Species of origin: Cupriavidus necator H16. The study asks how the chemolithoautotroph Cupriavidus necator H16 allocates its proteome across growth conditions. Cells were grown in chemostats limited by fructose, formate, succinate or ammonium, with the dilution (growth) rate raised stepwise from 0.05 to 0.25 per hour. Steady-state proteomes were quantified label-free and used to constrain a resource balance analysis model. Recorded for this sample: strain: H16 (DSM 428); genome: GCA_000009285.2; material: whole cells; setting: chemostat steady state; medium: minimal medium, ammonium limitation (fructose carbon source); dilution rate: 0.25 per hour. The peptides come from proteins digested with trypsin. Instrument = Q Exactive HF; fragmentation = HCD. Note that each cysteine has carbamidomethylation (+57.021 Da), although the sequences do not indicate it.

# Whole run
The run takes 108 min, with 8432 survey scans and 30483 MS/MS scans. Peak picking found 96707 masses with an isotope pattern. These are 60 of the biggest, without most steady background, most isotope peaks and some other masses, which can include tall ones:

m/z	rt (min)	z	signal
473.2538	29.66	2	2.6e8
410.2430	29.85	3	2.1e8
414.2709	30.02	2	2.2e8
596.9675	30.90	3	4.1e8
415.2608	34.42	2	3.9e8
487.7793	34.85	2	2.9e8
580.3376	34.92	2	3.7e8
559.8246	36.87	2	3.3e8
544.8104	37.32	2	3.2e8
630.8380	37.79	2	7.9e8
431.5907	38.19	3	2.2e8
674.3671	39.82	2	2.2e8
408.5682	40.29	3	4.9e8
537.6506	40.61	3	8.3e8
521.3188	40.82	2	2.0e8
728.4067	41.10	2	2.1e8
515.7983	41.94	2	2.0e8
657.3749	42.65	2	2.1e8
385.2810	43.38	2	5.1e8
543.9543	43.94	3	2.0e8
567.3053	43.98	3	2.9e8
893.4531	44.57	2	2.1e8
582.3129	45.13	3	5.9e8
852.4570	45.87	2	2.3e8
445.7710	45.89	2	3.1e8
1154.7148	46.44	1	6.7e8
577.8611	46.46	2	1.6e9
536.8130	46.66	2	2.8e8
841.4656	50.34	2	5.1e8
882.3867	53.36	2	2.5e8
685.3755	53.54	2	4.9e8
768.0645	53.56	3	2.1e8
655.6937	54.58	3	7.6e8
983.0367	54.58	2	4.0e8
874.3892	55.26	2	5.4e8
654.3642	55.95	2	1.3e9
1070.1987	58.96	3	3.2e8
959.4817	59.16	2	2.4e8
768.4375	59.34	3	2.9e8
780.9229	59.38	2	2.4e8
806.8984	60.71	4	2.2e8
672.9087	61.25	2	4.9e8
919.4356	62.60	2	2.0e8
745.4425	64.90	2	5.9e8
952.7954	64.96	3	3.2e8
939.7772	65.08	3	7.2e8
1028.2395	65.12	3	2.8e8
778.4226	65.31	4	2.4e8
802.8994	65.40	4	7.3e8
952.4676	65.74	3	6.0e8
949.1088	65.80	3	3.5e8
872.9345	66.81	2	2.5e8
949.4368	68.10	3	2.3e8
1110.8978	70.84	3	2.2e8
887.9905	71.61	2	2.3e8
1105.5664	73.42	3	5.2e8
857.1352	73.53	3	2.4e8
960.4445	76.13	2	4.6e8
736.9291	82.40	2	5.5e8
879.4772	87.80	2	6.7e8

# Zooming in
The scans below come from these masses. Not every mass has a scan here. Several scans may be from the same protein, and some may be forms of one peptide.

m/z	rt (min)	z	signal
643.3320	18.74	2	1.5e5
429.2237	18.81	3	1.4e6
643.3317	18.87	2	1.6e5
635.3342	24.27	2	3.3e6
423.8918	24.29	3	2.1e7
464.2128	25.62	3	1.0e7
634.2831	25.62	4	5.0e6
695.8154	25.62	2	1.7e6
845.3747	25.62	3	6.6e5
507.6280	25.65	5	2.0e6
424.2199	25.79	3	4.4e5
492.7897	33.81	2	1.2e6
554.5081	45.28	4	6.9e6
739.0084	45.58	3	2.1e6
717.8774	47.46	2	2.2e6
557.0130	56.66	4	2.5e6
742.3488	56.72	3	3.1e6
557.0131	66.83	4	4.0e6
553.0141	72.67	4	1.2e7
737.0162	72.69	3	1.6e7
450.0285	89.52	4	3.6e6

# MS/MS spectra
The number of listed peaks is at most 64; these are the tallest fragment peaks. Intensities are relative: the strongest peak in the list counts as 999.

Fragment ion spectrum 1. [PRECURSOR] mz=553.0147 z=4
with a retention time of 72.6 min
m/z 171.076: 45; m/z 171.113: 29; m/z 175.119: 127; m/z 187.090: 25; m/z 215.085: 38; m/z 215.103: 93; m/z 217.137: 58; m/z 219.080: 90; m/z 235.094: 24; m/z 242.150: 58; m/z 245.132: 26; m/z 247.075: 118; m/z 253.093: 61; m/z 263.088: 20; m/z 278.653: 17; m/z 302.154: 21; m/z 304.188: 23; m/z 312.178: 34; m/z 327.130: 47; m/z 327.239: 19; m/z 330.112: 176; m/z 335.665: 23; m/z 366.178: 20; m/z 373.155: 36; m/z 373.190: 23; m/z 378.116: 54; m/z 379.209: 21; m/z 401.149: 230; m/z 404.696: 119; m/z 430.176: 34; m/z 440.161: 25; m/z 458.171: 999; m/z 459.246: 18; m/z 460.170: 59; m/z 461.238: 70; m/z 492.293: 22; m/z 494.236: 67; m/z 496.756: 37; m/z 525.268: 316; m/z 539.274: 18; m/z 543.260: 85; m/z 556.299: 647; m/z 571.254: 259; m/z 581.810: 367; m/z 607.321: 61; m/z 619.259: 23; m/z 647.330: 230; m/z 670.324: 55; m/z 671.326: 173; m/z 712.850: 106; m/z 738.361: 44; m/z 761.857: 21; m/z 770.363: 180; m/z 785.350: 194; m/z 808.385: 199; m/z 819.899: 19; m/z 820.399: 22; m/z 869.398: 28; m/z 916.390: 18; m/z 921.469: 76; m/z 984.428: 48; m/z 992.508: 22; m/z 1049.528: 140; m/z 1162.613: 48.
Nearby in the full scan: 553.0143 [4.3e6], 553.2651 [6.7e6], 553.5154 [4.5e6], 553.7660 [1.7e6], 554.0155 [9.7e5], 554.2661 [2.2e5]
Sequence: (+26)-MGDAGLVDMMLGALHDPFHR
Conf.: very likely
Other contenders: none found
Protein: Beta-ketothiolase BktB (bktB, Q0KBP1)
Peak annotations: 171.113 -> internal-GL, 175.119 -> y1, 187.090 -> a2, 215.085 -> b2, 215.103 -> internal-VD, 217.137 -> internal-ML-CO, 219.080 -> internal-DM-CO, 235.094 -> internal-MM-CO, 242.150 -> internal-AGL, 245.132 -> internal-ML, 247.075 -> internal-DM, 253.093 -> internal-HD, 263.088 -> internal-MM, 278.653 -> y4²⁺, 302.154 -> internal-MLG, 312.178 -> y2, 330.112 -> b3, 366.178 -> internal-LHD, 373.155 -> a4, 373.190 -> internal-MLGA, 378.116 -> internal-DMM, 379.209 -> internal-GALH, 401.149 -> b4, 404.696 -> y6²⁺, 430.176 -> a5, 440.161 -> b5-H2O, 458.171 -> b5, 459.246 -> y3, 461.238 -> y7²⁺, 496.756 -> y8²⁺, 525.268 -> y9²⁺, 539.274 -> y4-NH3, 543.260 -> a6, 556.299 -> y4, 571.254 -> b6, 581.810 -> y10²⁺, 647.330 -> y11²⁺, 670.324 -> b7, 671.326 -> y5, 712.850 -> y12²⁺, 761.857 -> y13-NH3²⁺, 770.363 -> y13²⁺, 785.350 -> b8, 808.385 -> y6, 819.899 -> y14²⁺, 820.399 -> y14²⁺ isotope, 916.390 -> b9, 921.469 -> y7, 992.508 -> y8, 1049.528 -> y9, 1162.613 -> y10

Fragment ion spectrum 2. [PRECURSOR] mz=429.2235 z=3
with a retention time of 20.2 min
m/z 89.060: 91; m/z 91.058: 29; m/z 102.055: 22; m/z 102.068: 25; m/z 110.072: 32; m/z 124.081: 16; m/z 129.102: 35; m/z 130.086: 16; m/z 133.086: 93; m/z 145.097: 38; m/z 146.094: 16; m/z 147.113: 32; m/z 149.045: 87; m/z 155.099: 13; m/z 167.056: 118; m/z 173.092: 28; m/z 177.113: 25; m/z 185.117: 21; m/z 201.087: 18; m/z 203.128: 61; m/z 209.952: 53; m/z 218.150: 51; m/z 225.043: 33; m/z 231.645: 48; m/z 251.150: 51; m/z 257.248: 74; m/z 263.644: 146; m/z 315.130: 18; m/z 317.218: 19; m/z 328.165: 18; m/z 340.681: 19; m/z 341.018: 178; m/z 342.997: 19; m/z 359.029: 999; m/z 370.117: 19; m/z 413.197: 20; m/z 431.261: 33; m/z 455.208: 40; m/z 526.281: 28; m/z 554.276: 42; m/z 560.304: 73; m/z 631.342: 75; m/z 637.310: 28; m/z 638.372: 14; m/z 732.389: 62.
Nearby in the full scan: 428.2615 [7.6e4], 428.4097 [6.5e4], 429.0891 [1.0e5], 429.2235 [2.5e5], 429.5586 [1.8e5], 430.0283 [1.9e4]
Sequence: IHM(ox)GVTAENVAK
Conf.: near certain
Other contenders: none found
Protein: Beta-ketothiolase BktB (bktB, Q0KBP1)
Peak annotations: 102.055 -> imm. E, 110.072 -> imm. H, 129.102 -> y1-H2O, 130.086 -> y1-NH3, 147.113 -> y1, 218.150 -> y2, 251.150 -> b2, 317.218 -> y3, 328.165 -> b6²⁺, 431.261 -> y4, 455.208 -> b4, 526.281 -> a5, 554.276 -> b5, 560.304 -> y5, 631.342 -> y6, 637.310 -> b6-H2O, 732.389 -> y7

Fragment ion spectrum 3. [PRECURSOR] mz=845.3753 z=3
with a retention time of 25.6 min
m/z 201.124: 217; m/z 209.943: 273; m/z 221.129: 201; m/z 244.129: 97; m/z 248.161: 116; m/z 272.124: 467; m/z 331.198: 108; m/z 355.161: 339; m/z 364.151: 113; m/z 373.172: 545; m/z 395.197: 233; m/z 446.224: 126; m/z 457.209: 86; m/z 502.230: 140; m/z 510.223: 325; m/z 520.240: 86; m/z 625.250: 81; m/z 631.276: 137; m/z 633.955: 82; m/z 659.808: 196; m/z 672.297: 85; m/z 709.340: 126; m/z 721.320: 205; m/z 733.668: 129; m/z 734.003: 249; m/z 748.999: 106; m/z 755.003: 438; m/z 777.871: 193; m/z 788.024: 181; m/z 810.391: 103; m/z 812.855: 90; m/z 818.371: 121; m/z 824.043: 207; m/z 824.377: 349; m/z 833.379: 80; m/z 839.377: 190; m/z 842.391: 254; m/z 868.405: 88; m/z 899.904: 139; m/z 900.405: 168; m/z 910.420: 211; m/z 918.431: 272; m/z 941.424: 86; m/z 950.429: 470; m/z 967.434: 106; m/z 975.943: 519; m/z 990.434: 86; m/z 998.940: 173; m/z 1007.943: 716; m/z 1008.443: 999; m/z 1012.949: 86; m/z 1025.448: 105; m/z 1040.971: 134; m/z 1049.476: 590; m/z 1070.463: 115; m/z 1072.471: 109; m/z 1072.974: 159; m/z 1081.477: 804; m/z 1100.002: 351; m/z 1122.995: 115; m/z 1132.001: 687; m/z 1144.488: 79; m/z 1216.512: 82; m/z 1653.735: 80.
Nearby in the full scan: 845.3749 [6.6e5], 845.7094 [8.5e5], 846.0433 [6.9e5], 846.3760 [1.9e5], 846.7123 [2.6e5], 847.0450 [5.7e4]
Sequence: GDVTFDTDEHVRHDATIDDM(ox)TK
Conf.: near certain
Other contenders: none found
Protein: Beta-ketothiolase BktB (bktB, Q0KBP1)
Peak annotations: 201.124 -> internal-VT, 244.129 -> a3, 248.161 -> y2, 272.124 -> b3, 331.198 -> y3-CH4SO, 355.161 -> b4-H2O, 364.151 -> internal-TFD, 373.172 -> b4, 395.197 -> y3, 446.224 -> y4-CH4SO, 502.230 -> b5-H2O, 510.223 -> y4, 520.240 -> b5, 625.250 -> y5, 659.808 -> y11²⁺, 709.340 -> y12²⁺, 755.003 -> y19³⁺, 777.871 -> y13²⁺, 788.024 -> y20³⁺, 810.391 -> y14-CH4SO²⁺, 812.855 -> b14²⁺, 824.043 -> p-CH4SO³⁺, 824.377 -> p-CH4SO³⁺ isotope, 833.379 -> y14-H2O²⁺, 839.377 -> y7, 842.391 -> y14²⁺, 899.904 -> y15²⁺, 900.405 -> y15²⁺ isotope, 910.420 -> y8, 918.431 -> y16-CH4SO²⁺, 941.424 -> y16-H2O²⁺, 950.429 -> y16²⁺, 975.943 -> y17-CH4SO²⁺, 998.940 -> y17-H2O²⁺, 1007.943 -> y17²⁺, 1008.443 -> y17²⁺ isotope, 1012.949 -> b18²⁺, 1025.448 -> y9, 1049.476 -> y18-CH4SO²⁺, 1070.463 -> b19²⁺, 1072.471 -> y18-H2O²⁺, 1072.974 -> y18-H2O²⁺ isotope, 1081.477 -> y18²⁺, 1100.002 -> y19-CH4SO²⁺, 1122.995 -> y19-H2O²⁺, 1132.001 -> y19²⁺, 1144.488 -> y10-H2O, 1216.512 -> b11

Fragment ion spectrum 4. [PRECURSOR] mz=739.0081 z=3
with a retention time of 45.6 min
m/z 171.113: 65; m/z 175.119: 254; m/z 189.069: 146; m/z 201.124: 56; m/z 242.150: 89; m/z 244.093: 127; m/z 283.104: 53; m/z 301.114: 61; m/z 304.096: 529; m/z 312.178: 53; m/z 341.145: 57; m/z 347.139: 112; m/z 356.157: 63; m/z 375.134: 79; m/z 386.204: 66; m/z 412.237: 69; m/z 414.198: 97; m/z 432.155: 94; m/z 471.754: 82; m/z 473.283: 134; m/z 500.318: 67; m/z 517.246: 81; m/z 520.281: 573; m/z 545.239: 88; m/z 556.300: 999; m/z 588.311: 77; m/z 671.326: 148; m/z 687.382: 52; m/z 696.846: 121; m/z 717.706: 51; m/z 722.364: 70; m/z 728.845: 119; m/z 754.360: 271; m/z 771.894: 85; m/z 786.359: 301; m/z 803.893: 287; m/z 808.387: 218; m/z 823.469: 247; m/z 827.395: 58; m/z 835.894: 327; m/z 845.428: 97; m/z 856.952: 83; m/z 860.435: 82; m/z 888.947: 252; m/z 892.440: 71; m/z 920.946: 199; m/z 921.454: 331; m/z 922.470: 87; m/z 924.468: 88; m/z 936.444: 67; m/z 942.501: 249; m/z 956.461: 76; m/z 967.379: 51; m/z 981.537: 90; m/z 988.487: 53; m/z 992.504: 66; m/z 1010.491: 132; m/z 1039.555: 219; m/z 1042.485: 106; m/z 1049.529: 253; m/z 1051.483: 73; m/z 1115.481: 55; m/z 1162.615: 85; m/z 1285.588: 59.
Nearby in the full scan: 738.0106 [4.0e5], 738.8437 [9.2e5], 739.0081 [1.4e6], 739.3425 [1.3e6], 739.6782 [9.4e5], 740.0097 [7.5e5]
Compared with scan 1, this peptide measures about 5.97 Da heavier. Shared peaks include scan 1's y1, y2, y4, y5, y6, y8, y9 and y10.
Sequence: MGDAGLVDM(ox)M(ox)LGALHDPFHR
Conf.: near certain
Other contenders: none found
Protein: Beta-ketothiolase BktB (bktB, Q0KBP1)
Peak annotations: 171.113 -> internal-GL, 175.119 -> y1, 189.069 -> b2, 242.150 -> internal-AGL, 244.093 -> internal-GDA, 301.114 -> internal-GDAG, 304.096 -> b3, 312.178 -> y2, 347.139 -> a4, 375.134 -> b4, 432.155 -> b5, 517.246 -> a6, 545.239 -> b6, 556.300 -> y4, 671.326 -> y5, 696.846 -> y12-CH4SO²⁺, 728.845 -> y12²⁺, 754.360 -> y13-CH4SO²⁺, 786.359 -> y13²⁺, 803.893 -> y14-CH4SO²⁺, 808.387 -> y6, 835.894 -> y14²⁺, 860.435 -> y15-CH4SO²⁺, 888.947 -> y16-CH4SO²⁺, 892.440 -> y15²⁺, 920.946 -> y16²⁺, 921.454 -> y16²⁺ isotope, 924.468 -> y17-CH4SO²⁺, 956.461 -> y17²⁺, 992.504 -> y8, 1010.491 -> y19-CH4SO²⁺, 1042.485 -> y19²⁺, 1049.529 -> y9, 1162.615 -> y10

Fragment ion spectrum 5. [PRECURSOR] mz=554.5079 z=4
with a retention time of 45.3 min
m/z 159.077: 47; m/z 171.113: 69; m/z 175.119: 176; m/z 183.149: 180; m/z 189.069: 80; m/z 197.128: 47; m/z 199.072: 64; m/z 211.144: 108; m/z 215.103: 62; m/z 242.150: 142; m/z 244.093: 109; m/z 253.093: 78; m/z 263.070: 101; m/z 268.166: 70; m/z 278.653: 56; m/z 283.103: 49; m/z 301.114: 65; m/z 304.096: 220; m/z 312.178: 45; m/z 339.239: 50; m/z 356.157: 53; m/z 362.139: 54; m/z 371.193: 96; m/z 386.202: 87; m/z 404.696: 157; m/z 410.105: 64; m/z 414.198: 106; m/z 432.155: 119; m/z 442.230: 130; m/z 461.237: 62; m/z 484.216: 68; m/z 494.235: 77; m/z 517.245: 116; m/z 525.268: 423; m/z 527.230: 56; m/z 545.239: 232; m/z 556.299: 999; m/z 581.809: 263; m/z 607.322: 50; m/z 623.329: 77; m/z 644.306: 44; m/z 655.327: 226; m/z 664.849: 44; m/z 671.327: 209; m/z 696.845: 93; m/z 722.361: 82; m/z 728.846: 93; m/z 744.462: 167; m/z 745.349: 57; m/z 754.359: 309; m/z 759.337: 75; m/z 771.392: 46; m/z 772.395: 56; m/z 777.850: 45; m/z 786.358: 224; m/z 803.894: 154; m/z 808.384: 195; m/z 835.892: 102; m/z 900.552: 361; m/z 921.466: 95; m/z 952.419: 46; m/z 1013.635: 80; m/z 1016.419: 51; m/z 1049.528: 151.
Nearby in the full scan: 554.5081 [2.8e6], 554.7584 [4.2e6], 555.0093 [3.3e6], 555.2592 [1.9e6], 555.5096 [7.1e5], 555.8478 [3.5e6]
Same neutral mass as scan 4, in a different charge state and at about the same time. Shared peaks include that scan's y2, y4, y5, y6, y9, y12²⁺, y13²⁺ and y14²⁺.
Sequence: MGDAGLVDM(ox)M(ox)LGALHDPFHR
Conf.: near certain
Other contenders: none found
Protein: Beta-ketothiolase BktB (bktB, Q0KBP1)
Peak annotations: 171.113 -> internal-GL, 175.119 -> y1, 189.069 -> b2, 215.103 -> internal-VD, 242.150 -> internal-AGL, 244.093 -> internal-GDA, 253.093 -> internal-HD, 263.070 -> internal-DM(ox), 278.653 -> y4²⁺, 301.114 -> internal-GDAG, 304.096 -> b3, 312.178 -> y2, 362.139 -> internal-VDM(ox), 404.696 -> y6²⁺, 410.105 -> internal-DM(ox)M(ox), 432.155 -> b5, 461.237 -> y7²⁺, 517.245 -> a6, 525.268 -> y9²⁺, 527.230 -> b6-H2O, 545.239 -> b6, 556.299 -> y4, 581.809 -> y10²⁺, 623.329 -> y11-CH4SO²⁺, 644.306 -> b7, 655.327 -> y11²⁺, 671.327 -> y5, 696.845 -> y12-CH4SO²⁺, 728.846 -> y12²⁺, 754.359 -> y13-CH4SO²⁺, 759.337 -> b8, 777.850 -> y13-NH3²⁺, 786.358 -> y13²⁺, 803.894 -> y14-CH4SO²⁺, 808.384 -> y6, 835.892 -> y14²⁺, 921.466 -> y7, 952.419 -> b18²⁺, 1049.528 -> y9

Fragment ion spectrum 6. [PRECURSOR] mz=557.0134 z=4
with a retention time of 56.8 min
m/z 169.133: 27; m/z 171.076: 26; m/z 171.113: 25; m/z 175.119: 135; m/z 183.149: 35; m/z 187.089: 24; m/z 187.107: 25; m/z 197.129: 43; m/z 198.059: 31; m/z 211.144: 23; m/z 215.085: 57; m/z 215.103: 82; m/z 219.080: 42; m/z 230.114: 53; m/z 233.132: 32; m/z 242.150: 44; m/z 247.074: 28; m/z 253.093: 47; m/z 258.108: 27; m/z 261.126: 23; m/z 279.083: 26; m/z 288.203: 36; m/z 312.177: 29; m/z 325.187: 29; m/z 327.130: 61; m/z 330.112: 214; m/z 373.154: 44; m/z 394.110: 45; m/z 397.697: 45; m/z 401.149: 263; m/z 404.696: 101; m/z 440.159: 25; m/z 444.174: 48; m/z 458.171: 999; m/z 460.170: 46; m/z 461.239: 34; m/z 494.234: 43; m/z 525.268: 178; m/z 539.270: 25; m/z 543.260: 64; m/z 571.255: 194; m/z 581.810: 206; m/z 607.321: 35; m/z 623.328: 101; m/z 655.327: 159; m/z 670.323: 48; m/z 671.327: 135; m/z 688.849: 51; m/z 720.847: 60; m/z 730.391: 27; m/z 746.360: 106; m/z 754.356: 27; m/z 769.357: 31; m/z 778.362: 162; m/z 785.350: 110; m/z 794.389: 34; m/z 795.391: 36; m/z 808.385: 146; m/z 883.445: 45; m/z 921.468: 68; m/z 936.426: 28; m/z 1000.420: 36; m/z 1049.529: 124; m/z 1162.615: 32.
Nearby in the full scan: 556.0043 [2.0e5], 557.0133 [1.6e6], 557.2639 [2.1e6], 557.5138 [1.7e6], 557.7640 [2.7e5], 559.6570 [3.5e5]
Against scan 5, the neutral mass is about 10.02 Da heavier. Recurring here: that scan's y6, y6²⁺, y7, y7²⁺, y9, y9²⁺, y10²⁺ and y11²⁺.
Sequence: (+26)-MGDAGLVDMM(ox)LGALHDPFHR
Conf.: very likely
Other contenders: none found
Protein: Beta-ketothiolase BktB (bktB, Q0KBP1)
Peak annotations: 171.113 -> internal-GL, 175.119 -> y1, 187.089 -> a2, 187.107 -> internal-VD-CO, 215.085 -> b2, 215.103 -> internal-VD, 219.080 -> internal-DM-CO, 233.132 -> internal-M(ox)L-CO, 242.150 -> internal-AGL, 247.074 -> internal-DM, 253.093 -> internal-HD, 261.126 -> internal-M(ox)L, 279.083 -> internal-MM(ox), 312.177 -> y2, 330.112 -> b3, 373.154 -> a4, 394.110 -> internal-DMM(ox), 401.149 -> b4, 404.696 -> y6²⁺, 440.159 -> b5-H2O, 458.171 -> b5, 461.239 -> y7²⁺, 525.268 -> y9²⁺, 539.270 -> y4-NH3, 543.260 -> a6, 571.255 -> b6, 581.810 -> y10²⁺, 623.328 -> y11-CH4SO²⁺, 655.327 -> y11²⁺, 670.323 -> b7, 671.327 -> y5, 688.849 -> y12-CH4SO²⁺, 720.847 -> y12²⁺, 746.360 -> y13-CH4SO²⁺, 769.357 -> y13-H2O²⁺, 778.362 -> y13²⁺, 785.350 -> b8, 808.385 -> y6, 921.468 -> y7, 1049.529 -> y9, 1162.615 -> y10

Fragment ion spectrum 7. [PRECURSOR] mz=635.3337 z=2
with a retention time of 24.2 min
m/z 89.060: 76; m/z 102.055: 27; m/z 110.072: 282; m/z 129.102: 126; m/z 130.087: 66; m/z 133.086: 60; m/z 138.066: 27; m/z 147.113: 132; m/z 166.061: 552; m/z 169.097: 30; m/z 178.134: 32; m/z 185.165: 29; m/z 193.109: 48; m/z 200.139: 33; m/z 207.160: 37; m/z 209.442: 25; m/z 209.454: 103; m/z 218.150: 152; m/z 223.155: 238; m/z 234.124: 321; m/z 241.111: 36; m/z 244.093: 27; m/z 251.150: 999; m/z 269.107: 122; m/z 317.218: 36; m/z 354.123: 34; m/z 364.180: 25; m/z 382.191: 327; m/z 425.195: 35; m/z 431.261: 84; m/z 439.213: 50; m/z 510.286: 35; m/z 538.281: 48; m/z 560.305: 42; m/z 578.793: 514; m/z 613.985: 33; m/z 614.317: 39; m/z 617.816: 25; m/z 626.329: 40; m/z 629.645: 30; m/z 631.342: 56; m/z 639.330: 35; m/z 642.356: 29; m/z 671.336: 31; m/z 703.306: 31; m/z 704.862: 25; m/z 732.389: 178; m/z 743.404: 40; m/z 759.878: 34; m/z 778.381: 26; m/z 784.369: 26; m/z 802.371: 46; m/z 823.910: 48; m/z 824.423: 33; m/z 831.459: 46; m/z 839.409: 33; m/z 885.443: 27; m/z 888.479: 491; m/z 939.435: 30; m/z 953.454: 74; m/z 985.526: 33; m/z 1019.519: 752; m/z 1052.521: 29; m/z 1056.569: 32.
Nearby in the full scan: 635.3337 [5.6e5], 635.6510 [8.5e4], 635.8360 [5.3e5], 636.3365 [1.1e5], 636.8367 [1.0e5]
Relative to scan 2, the neutral mass is about 16.00 Da lighter. Recurring here: that scan's b2, y1, y2, y3, y4, y5, y6 and y7. Shifted by that mass: scan 2's b4 to 439.213, b5 to 538.281.
Sequence: IHMGVTAENVAK
Conf.: near certain
Other contenders: none found
Protein: Beta-ketothiolase BktB (bktB, Q0KBP1)
Peak annotations: 102.055 -> imm. E, 110.072 -> imm. H, 129.102 -> y1-H2O, 130.087 -> y1-NH3, 147.113 -> y1, 200.139 -> y2-H2O, 218.150 -> y2, 223.155 -> a2, 241.111 -> internal-HM-CO, 244.093 -> internal-EN, 251.150 -> b2, 269.107 -> internal-HM, 317.218 -> y3, 364.180 -> b3-H2O, 382.191 -> b3, 425.195 -> internal-HMGV, 431.261 -> y4, 439.213 -> b4, 510.286 -> a5, 538.281 -> b5, 560.305 -> y5, 578.793 -> y11²⁺, 614.317 -> y6-NH3, 626.329 -> p-H2O²⁺, 631.342 -> y6, 639.330 -> b6, 732.389 -> y7, 831.459 -> y8, 839.409 -> b8, 888.479 -> y9, 953.454 -> b9, 1019.519 -> y10, 1052.521 -> b10
Likely also present: RALETATIEAHTNMM(ox)AK, 3+, precursor 635.32. Ions: 642.356 -> b6, 743.404 -> b7, 985.526 -> b9, 1056.569 -> b10

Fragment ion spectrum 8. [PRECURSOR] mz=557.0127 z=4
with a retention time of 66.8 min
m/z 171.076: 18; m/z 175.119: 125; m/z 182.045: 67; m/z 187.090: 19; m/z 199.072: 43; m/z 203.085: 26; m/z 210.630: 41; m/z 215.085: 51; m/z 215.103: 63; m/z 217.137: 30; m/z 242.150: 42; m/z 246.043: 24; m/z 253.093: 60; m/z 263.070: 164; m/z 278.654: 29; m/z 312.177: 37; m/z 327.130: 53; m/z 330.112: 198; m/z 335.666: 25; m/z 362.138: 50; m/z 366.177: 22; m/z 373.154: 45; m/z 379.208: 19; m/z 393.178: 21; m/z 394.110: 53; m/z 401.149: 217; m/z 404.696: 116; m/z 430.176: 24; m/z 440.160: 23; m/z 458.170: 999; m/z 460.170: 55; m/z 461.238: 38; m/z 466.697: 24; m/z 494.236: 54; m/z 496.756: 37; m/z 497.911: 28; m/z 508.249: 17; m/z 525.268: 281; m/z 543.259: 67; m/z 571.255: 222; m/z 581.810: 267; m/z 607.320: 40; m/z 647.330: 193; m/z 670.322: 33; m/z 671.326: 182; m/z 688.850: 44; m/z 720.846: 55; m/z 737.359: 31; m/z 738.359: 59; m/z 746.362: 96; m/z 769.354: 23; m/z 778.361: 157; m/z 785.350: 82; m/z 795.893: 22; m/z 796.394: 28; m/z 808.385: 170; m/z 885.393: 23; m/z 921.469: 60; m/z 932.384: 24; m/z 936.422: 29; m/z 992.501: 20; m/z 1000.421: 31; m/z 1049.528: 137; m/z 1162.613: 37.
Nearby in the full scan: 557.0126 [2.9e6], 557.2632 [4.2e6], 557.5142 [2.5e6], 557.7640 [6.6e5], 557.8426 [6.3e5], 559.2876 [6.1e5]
Same precursor as scan 6, but 10 min later. A modification may sit on another residue here, which would move the fragments between the two sites. The peaks in common include scan 6's y7, y7²⁺, y9, y9²⁺, y10, y10²⁺, y12²⁺ and y13²⁺.
Sequence: (+26)-MGDAGLVDM(ox)MLGALHDPFHR
Conf.: very likely
Other contenders: none found
Protein: Beta-ketothiolase BktB (bktB, Q0KBP1)
Peak annotations: 175.119 -> y1, 187.090 -> a2, 215.085 -> b2, 215.103 -> internal-VD, 242.150 -> internal-AGL, 253.093 -> internal-HD, 263.070 -> internal-DM(ox), 278.654 -> y4²⁺, 312.177 -> y2, 330.112 -> b3, 362.138 -> internal-VDM(ox), 366.177 -> internal-LHD, 373.154 -> a4, 379.208 -> internal-GALH, 394.110 -> internal-DM(ox)M, 401.149 -> b4, 404.696 -> y6²⁺, 430.176 -> a5, 440.160 -> b5-H2O, 458.170 -> b5, 461.238 -> y7²⁺, 496.756 -> y8²⁺, 525.268 -> y9²⁺, 543.259 -> a6, 571.255 -> b6, 581.810 -> y10²⁺, 647.330 -> y11²⁺, 670.322 -> b7, 671.326 -> y5, 688.850 -> y12-CH4SO²⁺, 720.846 -> y12²⁺, 746.362 -> y13-CH4SO²⁺, 769.354 -> y13-H2O²⁺, 778.361 -> y13²⁺, 785.350 -> b8, 808.385 -> y6, 921.469 -> y7, 932.384 -> b9, 992.501 -> y8, 1049.528 -> y9, 1162.613 -> y10

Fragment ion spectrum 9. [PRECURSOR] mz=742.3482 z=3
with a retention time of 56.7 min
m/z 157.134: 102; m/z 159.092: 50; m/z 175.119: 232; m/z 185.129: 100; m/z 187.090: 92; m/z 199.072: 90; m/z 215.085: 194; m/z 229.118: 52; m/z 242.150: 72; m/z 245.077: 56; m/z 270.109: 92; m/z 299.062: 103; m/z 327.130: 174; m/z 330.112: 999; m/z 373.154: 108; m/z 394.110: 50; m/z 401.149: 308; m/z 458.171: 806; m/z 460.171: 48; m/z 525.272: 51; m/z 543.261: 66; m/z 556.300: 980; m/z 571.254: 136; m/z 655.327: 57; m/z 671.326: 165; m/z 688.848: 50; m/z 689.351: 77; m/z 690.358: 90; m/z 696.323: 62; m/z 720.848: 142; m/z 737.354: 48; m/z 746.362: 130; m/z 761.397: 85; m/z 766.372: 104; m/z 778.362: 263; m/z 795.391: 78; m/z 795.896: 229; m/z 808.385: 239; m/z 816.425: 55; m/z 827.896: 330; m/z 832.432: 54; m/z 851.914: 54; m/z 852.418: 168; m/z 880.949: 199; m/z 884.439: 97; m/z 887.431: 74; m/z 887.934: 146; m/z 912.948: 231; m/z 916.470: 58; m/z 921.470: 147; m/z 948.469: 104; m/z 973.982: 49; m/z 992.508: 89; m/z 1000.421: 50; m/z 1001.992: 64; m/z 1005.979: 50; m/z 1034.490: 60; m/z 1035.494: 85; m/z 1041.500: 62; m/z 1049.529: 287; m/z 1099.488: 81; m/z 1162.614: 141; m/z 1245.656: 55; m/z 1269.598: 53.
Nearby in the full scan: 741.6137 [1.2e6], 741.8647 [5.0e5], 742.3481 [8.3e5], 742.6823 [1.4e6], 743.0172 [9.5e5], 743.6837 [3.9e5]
The same neutral mass as scan 8, at another charge, but 10 min earlier. A modification may sit on another residue here, which would move the fragments between the two sites. Recurring here: that scan's y6, y7, y8, y9, y9²⁺, y10, y12²⁺ and y13²⁺.
Sequence: (+26)-MGDAGLVDMM(ox)LGALHDPFHR
Conf.: likely
Other contenders: (+26)-MGDAGLVDM(ox)MLGALHDPFHR (long shot)
Protein: Beta-ketothiolase BktB (bktB, Q0KBP1)
Peak annotations (best match): 157.134 -> internal-AL-CO, 175.119 -> y1, 185.129 -> internal-AL, 187.090 -> a2, 215.085 -> b2, 242.150 -> internal-AGL, 330.112 -> b3, 373.154 -> a4, 394.110 -> internal-DMM(ox), 401.149 -> b4, 458.171 -> b5, 525.272 -> y9²⁺, 543.261 -> a6, 556.300 -> y4, 571.254 -> b6, 655.327 -> y11²⁺, 671.326 -> y5, 688.848 -> y12-CH4SO²⁺, 689.351 -> y12-CH4SO²⁺ isotope, 720.848 -> y12²⁺, 746.362 -> y13-CH4SO²⁺, 778.362 -> y13²⁺, 795.896 -> y14-CH4SO²⁺, 808.385 -> y6, 827.896 -> y14²⁺, 880.949 -> y16-CH4SO²⁺, 884.439 -> y15²⁺, 912.948 -> y16²⁺, 916.470 -> y17-CH4SO²⁺, 921.470 -> y7, 948.469 -> y17²⁺, 973.982 -> y18-CH4SO²⁺, 992.508 -> y8, 1005.979 -> y18²⁺, 1034.490 -> y19²⁺, 1049.529 -> y9, 1162.614 -> y10, 1245.656 -> y11-CH4SO

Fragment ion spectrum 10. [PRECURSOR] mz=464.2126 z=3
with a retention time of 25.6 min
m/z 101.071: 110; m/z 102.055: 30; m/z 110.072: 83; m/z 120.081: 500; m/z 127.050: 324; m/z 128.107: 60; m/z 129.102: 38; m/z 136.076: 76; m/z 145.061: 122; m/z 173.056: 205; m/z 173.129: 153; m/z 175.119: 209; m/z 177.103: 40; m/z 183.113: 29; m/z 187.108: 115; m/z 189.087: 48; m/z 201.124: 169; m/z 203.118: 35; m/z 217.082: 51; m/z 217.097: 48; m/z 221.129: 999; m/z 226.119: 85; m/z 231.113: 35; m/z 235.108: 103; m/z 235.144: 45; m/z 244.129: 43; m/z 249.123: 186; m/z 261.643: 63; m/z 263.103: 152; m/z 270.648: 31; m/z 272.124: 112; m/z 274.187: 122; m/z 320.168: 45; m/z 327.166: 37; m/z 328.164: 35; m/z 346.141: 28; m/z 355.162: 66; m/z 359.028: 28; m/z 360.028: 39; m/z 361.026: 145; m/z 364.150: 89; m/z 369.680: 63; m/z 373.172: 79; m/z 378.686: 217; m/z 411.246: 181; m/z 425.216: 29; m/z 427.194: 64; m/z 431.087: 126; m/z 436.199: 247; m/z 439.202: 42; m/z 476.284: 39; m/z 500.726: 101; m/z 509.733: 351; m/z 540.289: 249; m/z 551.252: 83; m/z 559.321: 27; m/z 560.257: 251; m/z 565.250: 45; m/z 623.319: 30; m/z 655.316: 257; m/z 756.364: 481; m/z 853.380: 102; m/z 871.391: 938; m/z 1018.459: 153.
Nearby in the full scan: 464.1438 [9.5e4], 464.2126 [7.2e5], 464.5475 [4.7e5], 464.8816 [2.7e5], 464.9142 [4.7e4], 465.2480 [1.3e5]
Against scan 3, the neutral mass is about 1143.49 Da lighter. Recurring here: that scan's b3 and b4. Shifted by that mass, divided by the ion's charge: that scan's y14²⁺ to 270.648 (y4²⁺ here), y15²⁺ to 328.164 (y5²⁺ here), y16²⁺ to 378.686 (y6²⁺ here), y17²⁺ to 436.199 (y7²⁺ here), y18²⁺ to 509.733 (y8²⁺ here).
Sequence: GDVTFDTDEHVR
Conf.: near certain
Other contenders: none found
Protein: Beta-ketothiolase BktB (bktB, Q0KBP1)
Peak annotations: 102.055 -> imm. E, 110.072 -> imm. H, 120.081 -> imm. F, 145.061 -> a2, 173.056 -> b2, 173.129 -> internal-VT-CO, 175.119 -> y1, 183.113 -> internal-VT-H2O, 189.087 -> internal-DT-CO, 201.124 -> internal-VT, 217.082 -> internal-DT, 221.129 -> internal-TF-CO, 231.113 -> internal-TF-H2O, 235.108 -> internal-FD-CO, 244.129 -> a3, 249.123 -> internal-TF, 261.643 -> y4-H2O²⁺, 263.103 -> internal-FD, 270.648 -> y4²⁺, 272.124 -> b3, 274.187 -> y2, 328.164 -> y5²⁺, 346.141 -> internal-TFD-H2O, 355.162 -> b4-H2O, 364.150 -> internal-TFD, 369.680 -> y6-H2O²⁺, 373.172 -> b4, 378.686 -> y6²⁺, 411.246 -> y3, 427.194 -> y7-H2O²⁺, 436.199 -> y7²⁺, 500.726 -> y8-H2O²⁺, 509.733 -> y8²⁺, 540.289 -> y4, 551.252 -> y9-H2O²⁺, 560.257 -> y9²⁺, 655.316 -> y5, 756.364 -> y6, 853.380 -> y7-H2O, 871.391 -> y7, 1018.459 -> y8

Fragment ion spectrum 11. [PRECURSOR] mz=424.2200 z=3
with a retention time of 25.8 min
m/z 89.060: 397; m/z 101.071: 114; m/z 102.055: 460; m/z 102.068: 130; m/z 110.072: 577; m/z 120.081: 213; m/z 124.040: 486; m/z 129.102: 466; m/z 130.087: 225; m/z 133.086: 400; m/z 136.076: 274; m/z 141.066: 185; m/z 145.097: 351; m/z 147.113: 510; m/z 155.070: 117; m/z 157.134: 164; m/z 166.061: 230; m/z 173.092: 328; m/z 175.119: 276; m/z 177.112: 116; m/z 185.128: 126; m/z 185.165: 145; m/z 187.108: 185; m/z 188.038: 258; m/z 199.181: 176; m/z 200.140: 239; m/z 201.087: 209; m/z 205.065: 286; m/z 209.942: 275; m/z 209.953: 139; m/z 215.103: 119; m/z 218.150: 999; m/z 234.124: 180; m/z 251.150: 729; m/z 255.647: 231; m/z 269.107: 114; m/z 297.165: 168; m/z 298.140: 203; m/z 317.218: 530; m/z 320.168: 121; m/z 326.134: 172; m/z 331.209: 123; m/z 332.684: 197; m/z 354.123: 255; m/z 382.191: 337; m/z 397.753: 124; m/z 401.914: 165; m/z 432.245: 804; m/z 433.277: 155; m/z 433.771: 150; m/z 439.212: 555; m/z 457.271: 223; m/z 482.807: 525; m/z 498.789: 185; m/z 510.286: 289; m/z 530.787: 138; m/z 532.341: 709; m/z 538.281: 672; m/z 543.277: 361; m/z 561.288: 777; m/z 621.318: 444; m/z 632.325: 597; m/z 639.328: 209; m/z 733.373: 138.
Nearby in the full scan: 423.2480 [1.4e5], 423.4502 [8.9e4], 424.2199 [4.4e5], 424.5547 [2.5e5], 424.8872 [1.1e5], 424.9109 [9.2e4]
Against scan 7, this peptide measures about 0.99 Da heavier. Shared peaks include scan 7's b2, b3, b4, b5, b6, y1, y2 and y3. Moved by the same mass: that scan's y4 to 432.245, y5 to 561.288, y6 to 632.325, y7 to 733.373.
Sequence: IHMGVTAEN(deam)VAK
Conf.: near certain
Other contenders: none found
Protein: Beta-ketothiolase BktB (bktB, Q0KBP1)
Peak annotations: 102.055 -> imm. E, 110.072 -> imm. H, 129.102 -> y1-H2O, 130.087 -> y1-NH3, 145.097 -> internal-TA-CO, 147.113 -> y1, 173.092 -> internal-TA, 187.108 -> internal-N(deam)V-CO, 200.140 -> y2-H2O, 201.087 -> internal-AE, 215.103 -> internal-N(deam)V, 218.150 -> y2, 251.150 -> b2, 269.107 -> internal-HM, 317.218 -> y3, 320.168 -> b6²⁺, 382.191 -> b3, 432.245 -> y4, 439.212 -> b4, 510.286 -> a5, 538.281 -> b5, 543.277 -> y5-H2O, 561.288 -> y5, 621.318 -> b6-H2O, 632.325 -> y6, 639.328 -> b6, 733.373 -> y7

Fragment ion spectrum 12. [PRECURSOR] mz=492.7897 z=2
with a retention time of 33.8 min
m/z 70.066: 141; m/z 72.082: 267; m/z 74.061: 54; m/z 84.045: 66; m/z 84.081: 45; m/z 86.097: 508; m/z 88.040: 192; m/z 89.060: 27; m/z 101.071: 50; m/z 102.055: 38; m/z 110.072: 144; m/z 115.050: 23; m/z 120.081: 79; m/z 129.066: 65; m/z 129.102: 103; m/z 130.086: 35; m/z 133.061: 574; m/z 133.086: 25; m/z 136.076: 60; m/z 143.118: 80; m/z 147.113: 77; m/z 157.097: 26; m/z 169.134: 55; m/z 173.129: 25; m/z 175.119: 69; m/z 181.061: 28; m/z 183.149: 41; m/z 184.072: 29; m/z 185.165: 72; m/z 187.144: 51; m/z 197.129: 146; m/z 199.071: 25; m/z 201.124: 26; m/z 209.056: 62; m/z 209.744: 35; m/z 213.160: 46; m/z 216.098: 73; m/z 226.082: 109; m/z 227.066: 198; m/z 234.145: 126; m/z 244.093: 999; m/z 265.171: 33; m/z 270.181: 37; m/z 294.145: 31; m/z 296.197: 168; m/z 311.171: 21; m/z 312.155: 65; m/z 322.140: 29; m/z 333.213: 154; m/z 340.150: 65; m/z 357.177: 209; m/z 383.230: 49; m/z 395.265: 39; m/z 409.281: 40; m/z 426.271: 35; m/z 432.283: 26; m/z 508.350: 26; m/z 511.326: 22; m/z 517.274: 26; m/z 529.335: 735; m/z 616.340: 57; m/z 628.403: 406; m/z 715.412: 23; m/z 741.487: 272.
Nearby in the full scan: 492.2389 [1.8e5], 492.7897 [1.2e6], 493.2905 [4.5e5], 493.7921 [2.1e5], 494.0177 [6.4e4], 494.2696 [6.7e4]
Sequence: DQIVPVVSK
Conf.: near certain
Other contenders: none found
Protein: Beta-ketothiolase BktB (bktB, Q0KBP1)
Peak annotations: 70.066 -> imm. P, 72.082 -> imm. V, 84.045 -> imm. Q-NH3, 84.081 -> imm. K-NH3, 86.097 -> imm. L/I, 88.040 -> a1, 101.071 -> imm. Q, 129.102 -> y1-H2O, 130.086 -> y1-NH3, 147.113 -> y1, 169.134 -> internal-VP-CO, 185.165 -> internal-IV-CO, 197.129 -> internal-VP, 213.160 -> internal-IV, 216.098 -> a2, 226.082 -> b2-H2O, 227.066 -> b2-NH3, 234.145 -> y2, 244.093 -> b2, 265.171 -> y5²⁺, 296.197 -> internal-VPV, 333.213 -> y3, 340.150 -> b3-NH3, 357.177 -> b3, 383.230 -> internal-PVVS, 395.265 -> internal-VPVV, 409.281 -> internal-IVPV, 426.271 -> y8-H2O²⁺, 432.283 -> y4, 511.326 -> y5-H2O, 529.335 -> y5, 628.403 -> y6, 741.487 -> y7

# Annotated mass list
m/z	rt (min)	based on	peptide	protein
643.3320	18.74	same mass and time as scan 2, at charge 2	IHM(ox)GVTAENVAK	bktB
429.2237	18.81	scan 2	IHM(ox)GVTAENVAK	bktB
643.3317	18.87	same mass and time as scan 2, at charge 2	IHM(ox)GVTAENVAK	bktB
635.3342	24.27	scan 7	IHMGVTAENVAK	bktB
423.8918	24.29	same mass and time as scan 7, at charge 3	IHMGVTAENVAK	bktB
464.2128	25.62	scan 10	GDVTFDTDEHVR	bktB
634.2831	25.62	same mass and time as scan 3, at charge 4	GDVTFDTDEHVRHDATIDDM(ox)TK	bktB
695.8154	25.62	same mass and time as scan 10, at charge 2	GDVTFDTDEHVR	bktB
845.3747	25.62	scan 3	GDVTFDTDEHVRHDATIDDM(ox)TK	bktB
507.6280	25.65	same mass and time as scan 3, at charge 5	GDVTFDTDEHVRHDATIDDM(ox)TK	bktB
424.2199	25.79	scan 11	IHMGVTAEN(deam)VAK	bktB
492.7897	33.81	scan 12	DQIVPVVSK	bktB
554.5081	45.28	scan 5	MGDAGLVDM(ox)M(ox)LGALHDPFHR	bktB
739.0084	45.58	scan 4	MGDAGLVDM(ox)M(ox)LGALHDPFHR	bktB
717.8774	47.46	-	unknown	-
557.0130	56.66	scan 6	(+26)-MGDAGLVDMM(ox)LGALHDPFHR	bktB
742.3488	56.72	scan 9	(+26)-MGDAGLVDMM(ox)LGALHDPFHR (site uncertain)	bktB
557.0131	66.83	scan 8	(+26)-MGDAGLVDM(ox)MLGALHDPFHR	bktB
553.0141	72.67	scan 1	(+26)-MGDAGLVDMMLGALHDPFHR	bktB
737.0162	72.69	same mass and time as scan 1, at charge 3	(+26)-MGDAGLVDMMLGALHDPFHR	bktB
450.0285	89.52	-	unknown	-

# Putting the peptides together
- Scans 1, 2, 3, 4, 5, 6, 7, 8, 9, 10, 11 and 12: 5 peptides of Beta-ketothiolase BktB (bktB, Q0KBP1). These scans cover residues 136-167, 198-206 and 210-231 of its 394 residues.